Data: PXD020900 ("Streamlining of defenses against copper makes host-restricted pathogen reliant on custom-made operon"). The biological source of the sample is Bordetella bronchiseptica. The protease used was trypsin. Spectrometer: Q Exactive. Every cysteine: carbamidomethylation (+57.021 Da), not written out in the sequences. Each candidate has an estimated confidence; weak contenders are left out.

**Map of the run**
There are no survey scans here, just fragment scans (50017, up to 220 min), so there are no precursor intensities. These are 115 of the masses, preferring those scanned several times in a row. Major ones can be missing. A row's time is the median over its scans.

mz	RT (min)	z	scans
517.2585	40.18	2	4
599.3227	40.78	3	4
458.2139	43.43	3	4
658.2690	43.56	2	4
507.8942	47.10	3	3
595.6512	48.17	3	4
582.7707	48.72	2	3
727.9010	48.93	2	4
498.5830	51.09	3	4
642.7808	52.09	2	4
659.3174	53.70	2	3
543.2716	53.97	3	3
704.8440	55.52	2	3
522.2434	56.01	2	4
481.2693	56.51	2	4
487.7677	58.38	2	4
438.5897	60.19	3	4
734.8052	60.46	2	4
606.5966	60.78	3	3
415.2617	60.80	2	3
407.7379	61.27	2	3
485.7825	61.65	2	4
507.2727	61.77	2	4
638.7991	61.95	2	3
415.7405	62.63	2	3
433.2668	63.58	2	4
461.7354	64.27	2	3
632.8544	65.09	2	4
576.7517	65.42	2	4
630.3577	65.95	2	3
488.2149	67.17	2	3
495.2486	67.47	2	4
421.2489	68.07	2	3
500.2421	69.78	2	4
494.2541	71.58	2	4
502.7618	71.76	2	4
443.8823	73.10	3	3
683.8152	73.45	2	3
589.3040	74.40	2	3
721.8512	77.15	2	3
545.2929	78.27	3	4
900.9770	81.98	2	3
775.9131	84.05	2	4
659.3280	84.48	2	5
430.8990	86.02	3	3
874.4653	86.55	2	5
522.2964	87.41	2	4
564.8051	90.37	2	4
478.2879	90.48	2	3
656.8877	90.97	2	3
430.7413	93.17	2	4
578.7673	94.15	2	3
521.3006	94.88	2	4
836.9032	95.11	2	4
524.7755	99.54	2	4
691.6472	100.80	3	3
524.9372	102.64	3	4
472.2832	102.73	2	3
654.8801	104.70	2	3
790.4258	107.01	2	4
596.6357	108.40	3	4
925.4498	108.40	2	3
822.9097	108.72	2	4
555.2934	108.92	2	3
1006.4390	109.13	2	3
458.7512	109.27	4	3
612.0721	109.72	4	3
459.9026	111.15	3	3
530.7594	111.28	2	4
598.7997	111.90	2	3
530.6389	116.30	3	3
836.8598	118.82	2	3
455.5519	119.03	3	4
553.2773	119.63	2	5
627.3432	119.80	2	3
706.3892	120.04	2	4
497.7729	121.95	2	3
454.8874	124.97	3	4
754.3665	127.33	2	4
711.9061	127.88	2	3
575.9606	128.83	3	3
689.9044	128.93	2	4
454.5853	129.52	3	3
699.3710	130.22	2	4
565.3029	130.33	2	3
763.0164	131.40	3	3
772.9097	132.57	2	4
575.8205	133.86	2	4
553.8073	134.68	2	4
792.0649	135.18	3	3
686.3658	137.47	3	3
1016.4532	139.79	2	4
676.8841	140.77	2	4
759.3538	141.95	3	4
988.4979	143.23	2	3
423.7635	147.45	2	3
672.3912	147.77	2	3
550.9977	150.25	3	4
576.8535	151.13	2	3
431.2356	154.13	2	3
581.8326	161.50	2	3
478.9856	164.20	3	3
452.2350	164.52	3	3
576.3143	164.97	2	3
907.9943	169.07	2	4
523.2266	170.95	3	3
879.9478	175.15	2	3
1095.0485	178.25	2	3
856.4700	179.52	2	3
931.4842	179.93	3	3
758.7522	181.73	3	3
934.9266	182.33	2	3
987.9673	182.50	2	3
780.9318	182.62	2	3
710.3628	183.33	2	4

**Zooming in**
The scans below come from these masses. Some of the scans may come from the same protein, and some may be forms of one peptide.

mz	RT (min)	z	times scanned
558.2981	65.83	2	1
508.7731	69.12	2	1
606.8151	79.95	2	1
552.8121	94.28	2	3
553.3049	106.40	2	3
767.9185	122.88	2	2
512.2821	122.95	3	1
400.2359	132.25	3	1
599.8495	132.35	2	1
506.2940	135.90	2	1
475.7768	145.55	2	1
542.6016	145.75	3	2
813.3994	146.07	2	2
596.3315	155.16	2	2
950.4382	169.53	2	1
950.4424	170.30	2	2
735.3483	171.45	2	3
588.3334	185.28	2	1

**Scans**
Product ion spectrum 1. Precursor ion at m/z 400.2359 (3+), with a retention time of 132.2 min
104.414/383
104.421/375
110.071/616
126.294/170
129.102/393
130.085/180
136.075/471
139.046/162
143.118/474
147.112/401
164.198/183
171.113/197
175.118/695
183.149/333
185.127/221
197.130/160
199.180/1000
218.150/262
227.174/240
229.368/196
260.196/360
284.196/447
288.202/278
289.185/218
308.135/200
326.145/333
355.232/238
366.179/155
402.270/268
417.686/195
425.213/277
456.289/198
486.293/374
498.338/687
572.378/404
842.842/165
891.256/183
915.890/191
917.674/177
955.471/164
Assignment: STHVYLPLIR
Estimated probability: 99%
Source protein: Glycosyltransferase family 1 protein (wbmO, A0A0H3LL78)
Fragment annotation:
175.118,y1
288.202,y2
498.338,y4
326.145,b3
425.213,b4
308.135,b3-H2O
110.071,immonium H
136.075,immonium Y

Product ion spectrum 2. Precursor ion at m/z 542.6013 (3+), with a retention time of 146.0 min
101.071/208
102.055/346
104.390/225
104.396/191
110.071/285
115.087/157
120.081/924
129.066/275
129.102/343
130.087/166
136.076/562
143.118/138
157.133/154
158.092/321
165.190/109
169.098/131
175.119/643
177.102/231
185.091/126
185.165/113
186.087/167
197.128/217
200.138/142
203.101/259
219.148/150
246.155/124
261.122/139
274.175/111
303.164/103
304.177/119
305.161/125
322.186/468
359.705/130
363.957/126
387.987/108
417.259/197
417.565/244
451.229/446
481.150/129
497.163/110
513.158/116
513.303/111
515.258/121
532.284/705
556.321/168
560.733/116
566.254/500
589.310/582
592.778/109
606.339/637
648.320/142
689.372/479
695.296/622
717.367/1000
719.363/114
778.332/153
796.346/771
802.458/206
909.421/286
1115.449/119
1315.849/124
Assignment: RFLDGQLTEDEFR
Estimated probability: 99%
Source protein: Nitrite/sulfite reductase, 4Fe-4S iron-sulfur cluster-binding domain protein (L490_0144, A0ABR4RL92)
Fragment annotation:
175.119,y1
322.186,y2
451.229,y3
566.254,y4
695.296,y5
796.346,y6
909.421,y7
304.177,b2
417.259,b3
532.284,b4
589.310,b5
717.367,b6
158.092,y1-NH3
305.161,y2-NH3
778.332,y6-H2O
515.258,b4-NH3
689.372,a6
186.087,GQ internal
101.071,immonium Q
102.055,immonium E
120.081,immonium F

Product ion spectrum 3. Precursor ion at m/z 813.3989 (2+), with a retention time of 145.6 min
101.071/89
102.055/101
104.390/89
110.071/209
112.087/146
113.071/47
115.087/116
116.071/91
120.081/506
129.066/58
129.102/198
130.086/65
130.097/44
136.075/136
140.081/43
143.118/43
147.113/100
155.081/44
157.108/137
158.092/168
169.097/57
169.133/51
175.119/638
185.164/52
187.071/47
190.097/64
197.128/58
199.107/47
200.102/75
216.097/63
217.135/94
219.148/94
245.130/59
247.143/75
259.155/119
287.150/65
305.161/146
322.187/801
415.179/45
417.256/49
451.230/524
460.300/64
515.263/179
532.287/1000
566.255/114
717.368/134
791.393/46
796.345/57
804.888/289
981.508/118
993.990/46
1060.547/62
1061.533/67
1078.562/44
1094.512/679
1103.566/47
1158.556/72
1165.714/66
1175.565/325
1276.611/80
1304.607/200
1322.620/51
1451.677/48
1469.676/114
Same neutral mass as scan 2, at another charge and at about the same time. The peaks in common include scan 2's b3, b4, b6, y1, y2, y3, y4 and y6.
Assignment: RFLDGQLTEDEFR
Estimated probability: 99%
Source protein: Nitrite/sulfite reductase, 4Fe-4S iron-sulfur cluster-binding domain protein (L490_0144, A0ABR4RL92)
Fragment annotation:
175.119,y1
322.187,y2
451.230,y3
566.255,y4
796.345,y6
1094.512,y9
1322.620,y11
1469.676,y12
417.256,b3
532.287,b4
717.368,b6
1060.547,b9
1175.565,b10
1304.607,b11
1451.677,b12
157.108,y1-H2O
158.092,y1-NH3
305.161,y2-NH3
287.150,b2-NH3
515.263,b4-NH3
1276.611,a11
804.888,prec-NH3 2+
101.071,immonium Q
102.055,immonium E
112.087,immonium R-NH3
120.081,immonium F

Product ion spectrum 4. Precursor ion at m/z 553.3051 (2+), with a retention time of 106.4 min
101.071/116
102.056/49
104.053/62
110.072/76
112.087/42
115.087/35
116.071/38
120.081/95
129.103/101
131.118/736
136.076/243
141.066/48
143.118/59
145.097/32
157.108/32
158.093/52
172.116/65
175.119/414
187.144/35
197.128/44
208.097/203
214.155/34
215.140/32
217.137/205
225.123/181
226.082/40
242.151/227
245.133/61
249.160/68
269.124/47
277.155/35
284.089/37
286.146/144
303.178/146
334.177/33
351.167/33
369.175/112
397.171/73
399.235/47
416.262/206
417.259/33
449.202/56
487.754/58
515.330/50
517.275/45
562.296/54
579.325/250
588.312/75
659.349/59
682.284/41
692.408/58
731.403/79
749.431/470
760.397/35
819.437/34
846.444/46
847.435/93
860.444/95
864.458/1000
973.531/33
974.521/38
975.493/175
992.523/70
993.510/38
Assignment: LQN(+0.98)GLYIQR
Estimated probability: 99%
Source protein: Nitrite/sulfite reductase, 4Fe-4S iron-sulfur cluster-binding domain protein (L490_0144, A0ABR4RL92)
Fragment annotation:
175.119,y1
303.178,y2
416.262,y3
579.325,y4
692.408,y5
749.431,y6
864.458,y7
992.523,y8
242.151,b2
157.108,y1-H2O
158.093,y1-NH3
399.235,y3-NH3
562.296,y4-NH3
847.435,y7-NH3
975.493,y8-NH3
225.123,b2-NH3
397.171,b4-NH3
214.155,a2
249.160,LY-CO internal
277.155,LY internal
334.177,GLY internal
449.202,N(+0.98)GLY internal
101.071,immonium Q
112.087,immonium R-NH3
136.076,immonium Y

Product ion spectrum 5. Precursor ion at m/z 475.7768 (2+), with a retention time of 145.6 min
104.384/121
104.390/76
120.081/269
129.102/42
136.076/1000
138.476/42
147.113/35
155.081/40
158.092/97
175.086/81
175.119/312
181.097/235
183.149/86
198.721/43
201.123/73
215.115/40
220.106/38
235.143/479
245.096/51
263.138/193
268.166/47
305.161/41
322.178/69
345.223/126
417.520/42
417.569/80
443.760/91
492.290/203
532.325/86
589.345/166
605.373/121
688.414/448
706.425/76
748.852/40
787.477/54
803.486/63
Assignment: YVVGPIFR
Estimated probability: 99%
Source protein: Glycosyltransferase family 1 protein (wbmO, A0A0H3LL78)
Fragment annotation:
175.119,y1
532.325,y4
589.345,y5
688.414,y6
787.477,y7
263.138,b2
158.092,y1-NH3
305.161,y2-NH3
235.143,a2
155.081,GP internal
268.166,GPI internal
120.081,immonium F
136.076,immonium Y
Probable co-eluting peptide: M(+15.99)PTLFGLR/2 at m/z 475.76, with b2 245.096, y3 345.223, y4 492.290, y5 605.373, y6 706.425

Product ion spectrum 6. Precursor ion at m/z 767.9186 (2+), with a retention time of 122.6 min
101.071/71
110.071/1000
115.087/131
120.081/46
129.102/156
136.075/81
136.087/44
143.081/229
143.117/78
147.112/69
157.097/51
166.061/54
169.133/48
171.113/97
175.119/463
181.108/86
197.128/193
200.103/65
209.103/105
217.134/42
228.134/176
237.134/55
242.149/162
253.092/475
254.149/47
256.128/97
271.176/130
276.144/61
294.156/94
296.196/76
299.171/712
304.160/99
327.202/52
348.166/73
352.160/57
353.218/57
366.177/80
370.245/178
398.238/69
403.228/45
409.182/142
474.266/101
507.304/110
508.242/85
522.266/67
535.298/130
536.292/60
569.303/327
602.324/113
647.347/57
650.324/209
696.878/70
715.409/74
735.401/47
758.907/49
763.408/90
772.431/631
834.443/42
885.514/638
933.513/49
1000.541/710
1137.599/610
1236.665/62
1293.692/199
Assignment: AAVGVHDIGLQAVER
Estimated probability: 99%
Source protein: Nitrite/sulfite reductase, 4Fe-4S iron-sulfur cluster-binding domain protein (L490_0144, A0ABR4RL92)
Fragment annotation:
175.119,y1
304.160,y2
403.228,y3
474.266,y4
602.324,y5
715.409,y6
772.431,y7
885.514,y8
1000.541,y9
1137.599,y10
569.303,y10 2+
1236.665,y11
1293.692,y12
647.347,y12 2+
696.878,y13 2+
143.081,b2
242.149,b3
299.171,b4
398.238,b5
535.298,b6
650.324,b7
763.408,b8
933.513,b10
115.087,a2
271.176,a4
370.245,a5
507.304,a6
758.907,prec-H2O 2+
129.102,VG-CO internal
143.117,AV-CO internal
157.097,VG internal
171.113,AV internal
200.103,QA internal
228.134,AVG internal
237.134,VH internal
253.092,HD internal
294.156,GVH internal
327.202,AVGV internal
352.160,VHD internal
366.177,HDI internal
409.182,GVHD internal
101.071,immonium Q
110.071,immonium H

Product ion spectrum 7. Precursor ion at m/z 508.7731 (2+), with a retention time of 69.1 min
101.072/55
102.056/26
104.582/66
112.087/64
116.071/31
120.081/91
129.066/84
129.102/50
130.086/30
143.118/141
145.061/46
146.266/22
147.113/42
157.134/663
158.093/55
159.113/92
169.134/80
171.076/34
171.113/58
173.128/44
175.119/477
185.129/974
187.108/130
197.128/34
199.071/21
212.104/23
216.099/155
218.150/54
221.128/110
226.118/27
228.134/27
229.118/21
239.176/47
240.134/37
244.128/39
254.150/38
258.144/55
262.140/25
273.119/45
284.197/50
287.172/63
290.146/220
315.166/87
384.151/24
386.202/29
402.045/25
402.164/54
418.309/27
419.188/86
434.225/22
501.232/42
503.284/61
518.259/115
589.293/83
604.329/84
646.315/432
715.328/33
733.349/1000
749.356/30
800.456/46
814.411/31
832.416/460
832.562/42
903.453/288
Assignment: IAVSGAVEDR
Estimated probability: 99%
Source protein: Nitrite/sulfite reductase, 4Fe-4S iron-sulfur cluster-binding domain protein (L490_0144, A0ABR4RL92)
Fragment annotation:
175.119,y1
290.146,y2
419.188,y3
518.259,y4
589.293,y5
646.315,y6
733.349,y7
832.416,y8
903.453,y9
185.129,b2
284.197,b3
158.093,y1-NH3
273.119,y2-NH3
402.164,y3-NH3
501.232,y4-NH3
814.411,y8-H2O
157.134,a2
101.072,GA-CO internal
129.066,GA internal
143.118,AV-CO internal
145.061,SG internal
159.113,VS-CO internal
171.113,AV internal
187.108,VS internal
216.099,SGA internal
226.118,VSG-H2O internal
228.134,GAV internal
229.118,VE internal
240.134,AVS-H2O internal
244.128,VSG internal
258.144,AVS internal
315.166,AVSG internal
102.056,immonium E
112.087,immonium R-NH3

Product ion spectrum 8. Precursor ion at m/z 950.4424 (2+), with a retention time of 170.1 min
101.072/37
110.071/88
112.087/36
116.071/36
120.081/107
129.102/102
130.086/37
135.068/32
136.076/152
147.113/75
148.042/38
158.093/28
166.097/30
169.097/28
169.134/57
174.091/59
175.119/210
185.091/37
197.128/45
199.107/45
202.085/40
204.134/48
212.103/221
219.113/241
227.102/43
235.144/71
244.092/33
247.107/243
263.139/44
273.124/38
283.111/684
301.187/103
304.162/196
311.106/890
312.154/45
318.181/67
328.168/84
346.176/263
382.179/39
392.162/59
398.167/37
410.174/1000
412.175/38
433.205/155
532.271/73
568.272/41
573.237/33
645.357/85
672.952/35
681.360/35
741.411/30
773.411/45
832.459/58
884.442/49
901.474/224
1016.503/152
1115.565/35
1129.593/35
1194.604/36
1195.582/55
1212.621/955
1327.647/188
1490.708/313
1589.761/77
Assignment: M(+15.99)YVYDPVDQQLVEER
Estimated probability: 99%
Source protein: Nitrite/sulfite reductase, 4Fe-4S iron-sulfur cluster-binding domain protein (L490_0144, A0ABR4RL92)
Fragment annotation:
175.119,y1
304.162,y2
433.205,y3
532.271,y4
645.357,y5
773.411,y6
901.474,y7
1016.503,y8
1115.565,y9
1212.621,y10
1327.647,y11
1490.708,y12
311.106,b2
410.174,b3
573.237,b4
158.093,y1-NH3
884.442,y7-NH3
1194.604,y10-H2O
1195.582,y10-NH3
247.107,b2-CH4SO
346.176,b3-CH4SO
392.162,b3-H2O
283.111,a2
382.179,a3
169.134,PV-CO internal
197.128,PV internal
235.144,YV-CO internal
244.092,DQ internal
263.139,YV internal
312.154,DPV internal
568.272,PVDQQ internal
681.360,PVDQQL internal
101.072,immonium Q
112.087,immonium R-NH3
136.076,immonium Y

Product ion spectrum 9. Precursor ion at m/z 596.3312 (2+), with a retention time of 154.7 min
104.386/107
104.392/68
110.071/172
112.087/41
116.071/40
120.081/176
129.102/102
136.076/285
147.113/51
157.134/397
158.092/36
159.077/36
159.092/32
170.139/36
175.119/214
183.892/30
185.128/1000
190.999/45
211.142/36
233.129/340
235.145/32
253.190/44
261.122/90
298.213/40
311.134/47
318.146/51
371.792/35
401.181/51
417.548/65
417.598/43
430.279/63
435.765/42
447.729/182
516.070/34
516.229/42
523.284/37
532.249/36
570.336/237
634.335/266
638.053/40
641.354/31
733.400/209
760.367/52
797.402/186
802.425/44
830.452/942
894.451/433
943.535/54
Assignment: IAIPYGM(+15.99)LAAR
Estimated probability: 99%
Source protein: Nitrite/sulfite reductase, 4Fe-4S iron-sulfur cluster-binding domain protein (L490_0144, A0ABR4RL92)
Fragment annotation:
175.119,y1
430.279,y4
634.335,y6
797.402,y7
894.451,y8
447.729,y8 2+
185.128,b2
298.213,b3
158.092,y1-NH3
570.336,y6-CH4SO
733.400,y7-CH4SO
830.452,y8-CH4SO
943.535,y9-CH4SO
157.134,a2
233.129,PY-CO internal
261.122,PY internal
318.146,PYG internal
112.087,immonium R-NH3
136.076,immonium Y

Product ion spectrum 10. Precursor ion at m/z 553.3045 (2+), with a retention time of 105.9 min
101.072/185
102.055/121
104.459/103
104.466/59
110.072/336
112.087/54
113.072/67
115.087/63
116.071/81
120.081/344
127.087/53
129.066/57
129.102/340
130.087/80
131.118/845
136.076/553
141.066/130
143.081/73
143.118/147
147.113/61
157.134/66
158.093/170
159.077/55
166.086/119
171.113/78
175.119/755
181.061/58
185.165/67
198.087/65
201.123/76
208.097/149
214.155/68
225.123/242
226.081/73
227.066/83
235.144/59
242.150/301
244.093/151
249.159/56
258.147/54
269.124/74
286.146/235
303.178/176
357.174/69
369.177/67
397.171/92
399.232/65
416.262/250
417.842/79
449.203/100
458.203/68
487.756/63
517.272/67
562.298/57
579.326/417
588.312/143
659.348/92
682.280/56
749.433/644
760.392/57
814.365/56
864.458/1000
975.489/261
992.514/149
Same precursor as scan 4. Shared peaks include scan 4's b2, y1, y2, y3, y4, y6, y7 and y8.
Assignment: LQN(+0.98)GLYIQR
Estimated probability: 99%
Source protein: Nitrite/sulfite reductase, 4Fe-4S iron-sulfur cluster-binding domain protein (L490_0144, A0ABR4RL92)
Fragment annotation:
175.119,y1
303.178,y2
416.262,y3
579.326,y4
749.433,y6
864.458,y7
992.514,y8
242.150,b2
357.174,b3
158.093,y1-NH3
399.232,y3-NH3
562.298,y4-NH3
975.489,y8-NH3
225.123,b2-NH3
397.171,b4-NH3
214.155,a2
143.118,GL-CO internal
171.113,GL internal
244.093,QN(+0.98) internal
449.203,N(+0.98)GLY internal
101.072,immonium Q
112.087,immonium R-NH3
136.076,immonium Y

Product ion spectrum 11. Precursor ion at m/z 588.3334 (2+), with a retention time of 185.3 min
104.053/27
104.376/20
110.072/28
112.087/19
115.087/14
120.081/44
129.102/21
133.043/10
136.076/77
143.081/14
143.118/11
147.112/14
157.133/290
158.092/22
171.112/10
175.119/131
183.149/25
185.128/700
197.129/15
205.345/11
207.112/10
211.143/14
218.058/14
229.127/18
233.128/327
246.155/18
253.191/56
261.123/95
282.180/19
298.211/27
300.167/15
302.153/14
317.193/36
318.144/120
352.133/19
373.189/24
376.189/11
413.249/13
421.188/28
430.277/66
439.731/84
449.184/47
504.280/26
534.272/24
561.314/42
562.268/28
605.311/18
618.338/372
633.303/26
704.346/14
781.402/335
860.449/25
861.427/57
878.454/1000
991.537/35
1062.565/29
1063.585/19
Compared with scan 9, this peptide measures about 16.00 Da lighter. Recurring here: scan 9's b2, b3, y1 and y4. Moved by the same mass, divided by the ion's charge: that scan's y6 to 618.338, y7 to 781.402, y8 to 878.454, y8 2+ to 439.731.
Assignment: IAIPYGMLAAR
Estimated probability: 99%
Source protein: Nitrite/sulfite reductase, 4Fe-4S iron-sulfur cluster-binding domain protein (L490_0144, A0ABR4RL92)
Fragment annotation:
175.119,y1
246.155,y2
317.193,y3
430.277,y4
561.314,y5
618.338,y6
781.402,y7
878.454,y8
439.731,y8 2+
991.537,y9
1062.565,y10
185.128,b2
298.211,b3
158.092,y1-NH3
229.127,y2-NH3
300.167,y3-NH3
413.249,y4-NH3
861.427,y8-NH3
157.133,a2
115.087,AA-CO internal
143.081,AA internal
183.149,IP-CO internal
211.143,IP internal
233.128,PY-CO internal
261.123,PY internal
282.180,AIP internal
302.153,GML internal
318.144,PYG internal
352.133,YGM internal
373.189,GMLA internal
449.184,PYGM internal
562.268,PYGML internal
633.303,PYGMLA internal
104.053,immonium M
112.087,immonium R-NH3
136.076,immonium Y

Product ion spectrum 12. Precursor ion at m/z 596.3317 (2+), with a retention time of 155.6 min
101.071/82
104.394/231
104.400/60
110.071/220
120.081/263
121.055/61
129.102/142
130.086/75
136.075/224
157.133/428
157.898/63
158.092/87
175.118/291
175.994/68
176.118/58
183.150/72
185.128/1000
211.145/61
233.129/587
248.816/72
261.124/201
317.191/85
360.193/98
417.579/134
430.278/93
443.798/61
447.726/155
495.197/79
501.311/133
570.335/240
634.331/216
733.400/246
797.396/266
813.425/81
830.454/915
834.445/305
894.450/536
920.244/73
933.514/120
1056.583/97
Same precursor as scan 9. Recurring here: that scan's b2, y1, y4, y6, y7, y8 and y8 2+.
Assignment: IAIPYGM(+15.99)LAAR
Estimated probability: 99%
Source protein: Nitrite/sulfite reductase, 4Fe-4S iron-sulfur cluster-binding domain protein (L490_0144, A0ABR4RL92)
Fragment annotation:
175.118,y1
317.191,y3
430.278,y4
634.331,y6
797.396,y7
894.450,y8
447.726,y8 2+
185.128,b2
158.092,y1-NH3
570.335,y6-CH4SO
733.400,y7-CH4SO
830.454,y8-CH4SO
157.133,a2
183.150,IP-CO internal
211.145,IP internal
233.129,PY-CO internal
261.124,PY internal
136.075,immonium Y

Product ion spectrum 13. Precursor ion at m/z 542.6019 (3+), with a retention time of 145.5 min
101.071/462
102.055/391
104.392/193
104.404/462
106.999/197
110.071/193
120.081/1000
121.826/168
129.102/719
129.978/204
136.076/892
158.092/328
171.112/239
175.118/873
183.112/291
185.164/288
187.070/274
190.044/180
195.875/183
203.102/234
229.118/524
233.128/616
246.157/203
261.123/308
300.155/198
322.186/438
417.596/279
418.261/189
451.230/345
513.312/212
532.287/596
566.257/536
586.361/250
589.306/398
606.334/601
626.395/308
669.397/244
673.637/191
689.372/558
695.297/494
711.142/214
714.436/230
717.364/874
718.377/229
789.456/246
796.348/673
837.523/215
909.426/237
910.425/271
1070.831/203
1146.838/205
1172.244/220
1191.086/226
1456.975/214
The same neutral mass as scan 3, at another charge and at about the same time. The peaks in common include that scan's b4, b6, y1, y2, y3, y4 and y6.
Assignment: RFLDGQLTEDEFR
Estimated probability: 99%
Source protein: Nitrite/sulfite reductase, 4Fe-4S iron-sulfur cluster-binding domain protein (L490_0144, A0ABR4RL92)
Fragment annotation:
175.118,y1
322.186,y2
451.230,y3
566.257,y4
695.297,y5
796.348,y6
909.426,y7
532.287,b4
589.306,b5
717.364,b6
158.092,y1-NH3
689.372,a6
101.071,immonium Q
102.055,immonium E
120.081,immonium F
910.425,y7 isotope

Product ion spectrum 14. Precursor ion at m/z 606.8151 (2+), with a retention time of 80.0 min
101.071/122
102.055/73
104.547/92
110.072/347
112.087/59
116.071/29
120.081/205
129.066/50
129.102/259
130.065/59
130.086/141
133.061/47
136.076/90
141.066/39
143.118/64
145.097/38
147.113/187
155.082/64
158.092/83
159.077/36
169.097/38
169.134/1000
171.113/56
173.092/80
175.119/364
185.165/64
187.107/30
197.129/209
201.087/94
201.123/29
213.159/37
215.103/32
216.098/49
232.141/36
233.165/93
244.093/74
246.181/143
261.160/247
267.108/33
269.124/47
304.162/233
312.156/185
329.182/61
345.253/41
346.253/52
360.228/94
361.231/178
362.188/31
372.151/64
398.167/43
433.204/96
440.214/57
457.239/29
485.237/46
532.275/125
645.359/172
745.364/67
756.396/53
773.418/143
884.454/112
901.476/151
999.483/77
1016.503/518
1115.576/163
Relative to scan 8, the neutral mass is about 687.25 Da lighter. The peaks in common include that scan's y2, y3, y4, y5, y6, y7, y8 and y9.
Assignment: PVDQQLVEER
Estimated probability: 99%
Source protein: Nitrite/sulfite reductase, 4Fe-4S iron-sulfur cluster-binding domain protein (L490_0144, A0ABR4RL92)
Fragment annotation:
175.119,y1
304.162,y2
433.204,y3
532.275,y4
645.359,y5
773.418,y6
901.476,y7
1016.503,y8
1115.576,y9
197.129,b2
312.156,b3
440.214,b4
158.092,y1-NH3
756.396,y6-NH3
884.454,y7-NH3
999.483,y8-NH3
169.134,a2
185.165,LV-CO internal
187.107,VD-CO internal
213.159,LV internal
215.103,VD internal
216.098,DQ-CO internal
244.093,DQ internal
372.151,DQQ internal
485.237,DQQL internal
101.071,immonium Q
102.055,immonium E
112.087,immonium R-NH3

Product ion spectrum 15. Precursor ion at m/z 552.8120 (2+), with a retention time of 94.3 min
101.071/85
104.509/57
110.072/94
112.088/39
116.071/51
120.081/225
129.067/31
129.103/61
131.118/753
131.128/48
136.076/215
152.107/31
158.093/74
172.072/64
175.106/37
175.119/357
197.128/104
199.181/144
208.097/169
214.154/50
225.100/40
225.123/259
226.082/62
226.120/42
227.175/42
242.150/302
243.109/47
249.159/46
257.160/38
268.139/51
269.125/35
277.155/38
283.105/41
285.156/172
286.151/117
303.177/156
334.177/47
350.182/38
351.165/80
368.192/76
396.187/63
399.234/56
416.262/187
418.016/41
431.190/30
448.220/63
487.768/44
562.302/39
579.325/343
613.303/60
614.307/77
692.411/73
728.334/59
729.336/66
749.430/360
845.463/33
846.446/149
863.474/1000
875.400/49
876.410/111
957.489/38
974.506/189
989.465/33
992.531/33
Relative to scan 10, this peptide measures about 0.98 Da lighter. Shared peaks include scan 10's b2, y1, y2, y3, y4 and y6. Shifted by that mass: that scan's y7 to 863.474.
Assignment: LQNGLYIQR
Estimated probability: 99%
Source protein: Nitrite/sulfite reductase, 4Fe-4S iron-sulfur cluster-binding domain protein (L490_0144, A0ABR4RL92)
Fragment annotation:
175.119,y1
303.177,y2
416.262,y3
579.325,y4
692.411,y5
749.430,y6
863.474,y7
242.150,b2
158.093,y1-NH3
286.151,y2-NH3
399.234,y3-NH3
562.302,y4-NH3
846.446,y7-NH3
974.506,y8-NH3
225.123,b2-NH3
396.187,b4-NH3
214.154,a2
172.072,NG internal
243.109,QN internal
249.159,LY-CO internal
277.155,LY internal
285.156,NGL internal
334.177,GLY internal
448.220,NGLY internal
101.071,immonium Q
112.088,immonium R-NH3
136.076,immonium Y

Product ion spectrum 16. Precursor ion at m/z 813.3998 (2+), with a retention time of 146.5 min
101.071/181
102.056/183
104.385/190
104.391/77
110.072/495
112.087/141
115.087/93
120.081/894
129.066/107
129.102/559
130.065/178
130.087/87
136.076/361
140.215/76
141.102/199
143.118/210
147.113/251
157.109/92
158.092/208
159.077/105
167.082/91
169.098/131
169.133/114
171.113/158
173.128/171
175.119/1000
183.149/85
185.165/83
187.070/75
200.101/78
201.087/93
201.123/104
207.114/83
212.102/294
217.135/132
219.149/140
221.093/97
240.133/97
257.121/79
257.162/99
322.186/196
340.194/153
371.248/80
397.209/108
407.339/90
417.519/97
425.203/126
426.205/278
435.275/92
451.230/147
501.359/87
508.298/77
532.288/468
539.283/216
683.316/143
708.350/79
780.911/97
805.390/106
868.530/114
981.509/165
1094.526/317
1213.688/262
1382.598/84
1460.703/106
The same neutral mass as scan 13, in a different charge state. Recurring here: scan 13's b4, y1, y2 and y3.
Assignment: RFLDGQLTEDEFR
Estimated probability: 90%
Source protein: Nitrite/sulfite reductase, 4Fe-4S iron-sulfur cluster-binding domain protein (L490_0144, A0ABR4RL92)
Fragment annotation:
175.119,y1
322.186,y2
451.230,y3
532.288,b4
157.109,y1-H2O
158.092,y1-NH3
101.071,immonium Q
102.056,immonium E
112.087,immonium R-NH3
120.081,immonium F

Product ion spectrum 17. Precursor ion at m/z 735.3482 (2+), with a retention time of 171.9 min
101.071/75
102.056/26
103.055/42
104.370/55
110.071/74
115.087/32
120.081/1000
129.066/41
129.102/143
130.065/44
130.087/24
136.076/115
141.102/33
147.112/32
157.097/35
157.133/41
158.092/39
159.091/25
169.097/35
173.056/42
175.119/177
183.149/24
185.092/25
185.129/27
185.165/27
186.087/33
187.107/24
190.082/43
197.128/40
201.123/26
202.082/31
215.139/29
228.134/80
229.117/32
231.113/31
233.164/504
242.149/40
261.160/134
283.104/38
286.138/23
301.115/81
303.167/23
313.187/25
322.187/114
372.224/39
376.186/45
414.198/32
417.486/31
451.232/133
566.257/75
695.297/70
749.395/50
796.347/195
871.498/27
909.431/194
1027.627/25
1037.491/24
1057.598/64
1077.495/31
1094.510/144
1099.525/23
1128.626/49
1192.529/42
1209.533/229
Compared with scan 2, this peptide measures about 156.10 Da lighter. Recurring here: that scan's y1, y2, y3, y4, y5, y6 and y7. Shifted by that mass: scan 2's b3 to 261.160 (b2 here), b4 to 376.186 (b3 here).
Assignment: FLDGQLTEDEFR
Estimated probability: 99%
Source protein: Nitrite/sulfite reductase, 4Fe-4S iron-sulfur cluster-binding domain protein (L490_0144, A0ABR4RL92)
Fragment annotation:
175.119,y1
322.187,y2
451.232,y3
566.257,y4
695.297,y5
796.347,y6
909.431,y7
1037.491,y8
1094.510,y9
1209.533,y10
261.160,b2
376.186,b3
158.092,y1-NH3
233.164,a2
173.056,DG internal
186.087,GQ internal
197.128,LT-H2O internal
201.123,LD-CO internal
215.139,LT internal
229.117,LD internal
242.149,QL internal
286.138,LDG internal
301.115,DGQ internal
414.198,LDGQ internal
101.071,immonium Q
102.056,immonium E
120.081,immonium F

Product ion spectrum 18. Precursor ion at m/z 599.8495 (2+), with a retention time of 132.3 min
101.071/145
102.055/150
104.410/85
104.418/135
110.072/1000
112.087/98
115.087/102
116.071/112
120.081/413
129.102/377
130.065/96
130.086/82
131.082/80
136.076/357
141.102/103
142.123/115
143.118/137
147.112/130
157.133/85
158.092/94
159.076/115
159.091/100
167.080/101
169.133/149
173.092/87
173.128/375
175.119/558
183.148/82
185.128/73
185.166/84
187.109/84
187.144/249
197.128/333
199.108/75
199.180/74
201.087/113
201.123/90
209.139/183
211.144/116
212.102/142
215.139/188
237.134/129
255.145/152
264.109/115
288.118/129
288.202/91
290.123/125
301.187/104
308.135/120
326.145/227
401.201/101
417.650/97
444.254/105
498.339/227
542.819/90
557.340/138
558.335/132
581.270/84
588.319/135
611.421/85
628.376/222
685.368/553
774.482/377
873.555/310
Same neutral mass as scan 1, at another charge and at about the same time. The peaks in common include scan 1's b3, y1, y2 and y4.
Assignment: STHVYLPLIR
Estimated probability: 99%
Source protein: Glycosyltransferase family 1 protein (wbmO, A0A0H3LL78)
Fragment annotation:
175.119,y1
288.202,y2
498.339,y4
611.421,y5
774.482,y6
873.555,y7
326.145,b3
158.092,y1-NH3
308.135,b3-H2O
110.072,immonium H
112.087,immonium R-NH3
136.076,immonium Y

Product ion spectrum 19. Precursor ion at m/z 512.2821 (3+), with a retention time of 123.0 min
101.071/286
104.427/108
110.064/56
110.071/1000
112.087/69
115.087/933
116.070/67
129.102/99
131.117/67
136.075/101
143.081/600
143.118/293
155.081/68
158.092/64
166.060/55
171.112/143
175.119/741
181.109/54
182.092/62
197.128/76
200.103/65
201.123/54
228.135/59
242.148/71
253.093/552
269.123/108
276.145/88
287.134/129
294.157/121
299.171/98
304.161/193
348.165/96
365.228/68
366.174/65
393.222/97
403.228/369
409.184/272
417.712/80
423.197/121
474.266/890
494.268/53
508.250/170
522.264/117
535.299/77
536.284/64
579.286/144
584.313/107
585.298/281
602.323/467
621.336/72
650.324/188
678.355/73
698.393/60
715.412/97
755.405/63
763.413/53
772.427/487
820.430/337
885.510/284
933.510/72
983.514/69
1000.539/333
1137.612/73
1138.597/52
Same neutral mass as scan 6, at another charge and at about the same time. Recurring here: scan 6's y3, y4, y5, y6, y7, y8, y9 and y10.
Assignment: AAVGVHDIGLQAVER
Estimated probability: 99%
Source protein: Nitrite/sulfite reductase, 4Fe-4S iron-sulfur cluster-binding domain protein (L490_0144, A0ABR4RL92)
Fragment annotation:
175.119,y1
304.161,y2
403.228,y3
474.266,y4
602.323,y5
715.412,y6
772.427,y7
885.510,y8
1000.539,y9
1137.612,y10
143.081,b2
242.148,b3
299.171,b4
535.299,b6
650.324,b7
763.413,b8
820.430,b9
933.510,b10
158.092,y1-NH3
287.134,y2-NH3
584.313,y5-H2O
585.298,y5-NH3
698.393,y6-NH3
755.405,y7-NH3
983.514,y9-NH3
115.087,a2
143.118,AV-CO internal
171.112,AV internal
200.103,QA internal
228.135,AVG internal
253.093,HD internal
294.157,GVH internal
366.174,HDI internal
393.222,VGVH internal
409.184,GVHD internal
423.197,HDIG internal
101.071,immonium Q
110.071,immonium H
112.087,immonium R-NH3

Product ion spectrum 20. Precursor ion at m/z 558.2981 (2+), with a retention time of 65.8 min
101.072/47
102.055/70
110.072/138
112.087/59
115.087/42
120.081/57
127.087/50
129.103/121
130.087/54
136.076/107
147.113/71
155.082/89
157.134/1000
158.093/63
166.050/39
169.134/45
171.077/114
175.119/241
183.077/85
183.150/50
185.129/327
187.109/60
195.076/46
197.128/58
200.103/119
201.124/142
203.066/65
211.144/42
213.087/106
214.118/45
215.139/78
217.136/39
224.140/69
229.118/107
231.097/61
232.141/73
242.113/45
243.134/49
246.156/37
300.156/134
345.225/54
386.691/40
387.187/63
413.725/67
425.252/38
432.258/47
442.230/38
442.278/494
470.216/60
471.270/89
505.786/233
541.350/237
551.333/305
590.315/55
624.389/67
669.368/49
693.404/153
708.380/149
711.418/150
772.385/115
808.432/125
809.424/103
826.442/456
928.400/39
Assignment: not identified

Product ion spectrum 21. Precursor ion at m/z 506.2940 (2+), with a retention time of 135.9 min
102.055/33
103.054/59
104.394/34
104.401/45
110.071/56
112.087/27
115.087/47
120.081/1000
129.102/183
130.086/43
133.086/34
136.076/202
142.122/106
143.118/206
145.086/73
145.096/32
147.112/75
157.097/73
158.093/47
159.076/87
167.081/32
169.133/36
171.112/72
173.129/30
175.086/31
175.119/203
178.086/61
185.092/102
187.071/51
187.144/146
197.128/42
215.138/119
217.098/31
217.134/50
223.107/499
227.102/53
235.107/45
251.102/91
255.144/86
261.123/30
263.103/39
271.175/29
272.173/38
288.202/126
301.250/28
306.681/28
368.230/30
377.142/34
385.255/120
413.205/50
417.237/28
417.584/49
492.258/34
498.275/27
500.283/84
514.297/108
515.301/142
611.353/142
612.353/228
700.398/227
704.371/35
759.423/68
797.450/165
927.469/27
Assignment: ITPSLDLPR
Estimated probability: 99%
Source protein: POTRA domain protein, ShlB-type (L490_1601, A0ABR4REK1)
Fragment annotation:
175.119,y1
272.173,y2
385.255,y3
500.283,y4
700.398,y6
797.450,y7
215.138,b2
158.093,y1-NH3
255.144,y2-NH3
368.230,y3-NH3
197.128,b2-H2O
187.144,a2
413.205,PSLD internal
112.087,immonium R-NH3

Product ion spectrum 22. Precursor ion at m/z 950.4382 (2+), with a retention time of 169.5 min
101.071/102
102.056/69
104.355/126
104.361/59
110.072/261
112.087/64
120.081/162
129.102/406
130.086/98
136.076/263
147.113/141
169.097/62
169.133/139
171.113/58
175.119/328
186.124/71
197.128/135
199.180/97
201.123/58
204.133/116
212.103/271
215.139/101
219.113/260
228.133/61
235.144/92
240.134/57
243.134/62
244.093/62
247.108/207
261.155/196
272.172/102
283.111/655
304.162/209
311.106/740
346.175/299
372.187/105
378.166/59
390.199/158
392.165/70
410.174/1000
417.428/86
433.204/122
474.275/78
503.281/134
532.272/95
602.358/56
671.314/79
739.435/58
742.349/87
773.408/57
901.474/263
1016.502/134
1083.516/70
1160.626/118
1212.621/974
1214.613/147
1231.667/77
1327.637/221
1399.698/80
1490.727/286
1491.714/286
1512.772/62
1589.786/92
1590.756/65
Same precursor as scan 8. The peaks in common include scan 8's y2, y3, y4, y6, y7, y8, y10 and y11.
Assignment: M(+15.99)YVYDPVDQQLVEER
Estimated probability: 90%
Source protein: Nitrite/sulfite reductase, 4Fe-4S iron-sulfur cluster-binding domain protein (L490_0144, A0ABR4RL92)
Fragment annotation:
175.119,y1
304.162,y2
433.204,y3
532.272,y4
773.408,y6
901.474,y7
1016.502,y8
1212.621,y10
1327.637,y11
1589.786,y13
311.106,b2
410.174,b3
247.108,b2-CH4SO
346.175,b3-CH4SO
392.165,b3-H2O
283.111,a2
169.133,PV-CO internal
197.128,PV internal
244.093,DQ internal
378.166,VYD internal
101.071,immonium Q
102.056,immonium E
112.087,immonium R-NH3
136.076,immonium Y

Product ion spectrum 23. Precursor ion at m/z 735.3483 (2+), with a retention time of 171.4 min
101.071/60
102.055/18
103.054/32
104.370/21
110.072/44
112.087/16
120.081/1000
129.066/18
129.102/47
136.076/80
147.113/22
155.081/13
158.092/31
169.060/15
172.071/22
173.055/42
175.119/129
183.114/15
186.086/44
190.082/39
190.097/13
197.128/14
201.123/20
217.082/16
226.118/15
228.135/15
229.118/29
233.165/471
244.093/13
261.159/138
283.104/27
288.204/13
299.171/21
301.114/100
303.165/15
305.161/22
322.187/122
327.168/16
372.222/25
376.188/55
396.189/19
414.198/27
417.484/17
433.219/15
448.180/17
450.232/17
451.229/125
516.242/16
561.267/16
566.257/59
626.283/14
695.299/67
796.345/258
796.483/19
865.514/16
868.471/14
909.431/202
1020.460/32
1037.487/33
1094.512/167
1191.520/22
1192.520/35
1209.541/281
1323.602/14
Same precursor as scan 17. The peaks in common include that scan's y3, y4, y5, y6, y7, y8, y9 and y10.
Assignment: FLDGQLTEDEFR
Estimated probability: 99%
Source protein: Nitrite/sulfite reductase, 4Fe-4S iron-sulfur cluster-binding domain protein (L490_0144, A0ABR4RL92)
Fragment annotation:
175.119,y1
322.187,y2
451.229,y3
566.257,y4
695.299,y5
796.345,y6
909.431,y7
1037.487,y8
1094.512,y9
1209.541,y10
261.159,b2
376.188,b3
561.267,b5
158.092,y1-NH3
305.161,y2-NH3
433.219,y3-H2O
1020.460,y8-NH3
1191.520,y10-H2O
1192.520,y10-NH3
233.165,a2
173.055,DG internal
186.086,GQ internal
201.123,LD-CO internal
229.118,LD internal
299.171,GQL internal
301.114,DGQ internal
414.198,LDGQ internal
101.071,immonium Q
102.055,immonium E
112.087,immonium R-NH3
120.081,immonium F

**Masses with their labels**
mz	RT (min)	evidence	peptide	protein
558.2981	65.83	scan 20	no label	-
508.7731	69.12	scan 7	IAVSGAVEDR	Nitrite/sulfite reductase, 4Fe-4S iron-sulfur cluster-binding domain protein (A0ABR4RL92)
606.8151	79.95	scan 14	PVDQQLVEER	Nitrite/sulfite reductase, 4Fe-4S iron-sulfur cluster-binding domain protein (A0ABR4RL92)
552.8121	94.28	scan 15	LQNGLYIQR	Nitrite/sulfite reductase, 4Fe-4S iron-sulfur cluster-binding domain protein (A0ABR4RL92)
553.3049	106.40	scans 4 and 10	LQN(+0.98)GLYIQR	Nitrite/sulfite reductase, 4Fe-4S iron-sulfur cluster-binding domain protein (A0ABR4RL92)
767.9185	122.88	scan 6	AAVGVHDIGLQAVER	Nitrite/sulfite reductase, 4Fe-4S iron-sulfur cluster-binding domain protein (A0ABR4RL92)
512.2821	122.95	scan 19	AAVGVHDIGLQAVER	Nitrite/sulfite reductase, 4Fe-4S iron-sulfur cluster-binding domain protein (A0ABR4RL92)
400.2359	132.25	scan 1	STHVYLPLIR	wbmO
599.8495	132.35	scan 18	STHVYLPLIR	wbmO
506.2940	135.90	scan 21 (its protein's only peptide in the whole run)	ITPSLDLPR	POTRA domain protein, ShlB-type (A0ABR4REK1) (rests on one peptide)
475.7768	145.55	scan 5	YVVGPIFR	wbmO
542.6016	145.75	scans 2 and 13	RFLDGQLTEDEFR	Nitrite/sulfite reductase, 4Fe-4S iron-sulfur cluster-binding domain protein (A0ABR4RL92)
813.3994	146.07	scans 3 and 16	RFLDGQLTEDEFR	Nitrite/sulfite reductase, 4Fe-4S iron-sulfur cluster-binding domain protein (A0ABR4RL92)
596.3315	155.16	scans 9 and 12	IAIPYGM(+15.99)LAAR	Nitrite/sulfite reductase, 4Fe-4S iron-sulfur cluster-binding domain protein (A0ABR4RL92)
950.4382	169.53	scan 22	M(+15.99)YVYDPVDQQLVEER	Nitrite/sulfite reductase, 4Fe-4S iron-sulfur cluster-binding domain protein (A0ABR4RL92)
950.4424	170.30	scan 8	M(+15.99)YVYDPVDQQLVEER	Nitrite/sulfite reductase, 4Fe-4S iron-sulfur cluster-binding domain protein (A0ABR4RL92)
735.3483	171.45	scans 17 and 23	FLDGQLTEDEFR	Nitrite/sulfite reductase, 4Fe-4S iron-sulfur cluster-binding domain protein (A0ABR4RL92)
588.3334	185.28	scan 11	IAIPYGMLAAR	Nitrite/sulfite reductase, 4Fe-4S iron-sulfur cluster-binding domain protein (A0ABR4RL92)

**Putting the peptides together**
- Scans 1, 5 and 18: 2 peptides of Glycosyltransferase family 1 protein (wbmO, A0A0H3LL78). These scans cover residues 33-40 and 287-296 of its 441 residues.
- Scans 2, 3, 4, 6, 7, 8, 9, 10, 11, 12, 13, 14, 15, 16, 17, 19, 22 and 23: 8 peptides of Nitrite/sulfite reductase, 4Fe-4S iron-sulfur cluster-binding domain protein (L490_0144, A0ABR4RL92). These scans cover residues 1-15, 25-37, 41-49, 56-66 and 168-192 of its 580 residues.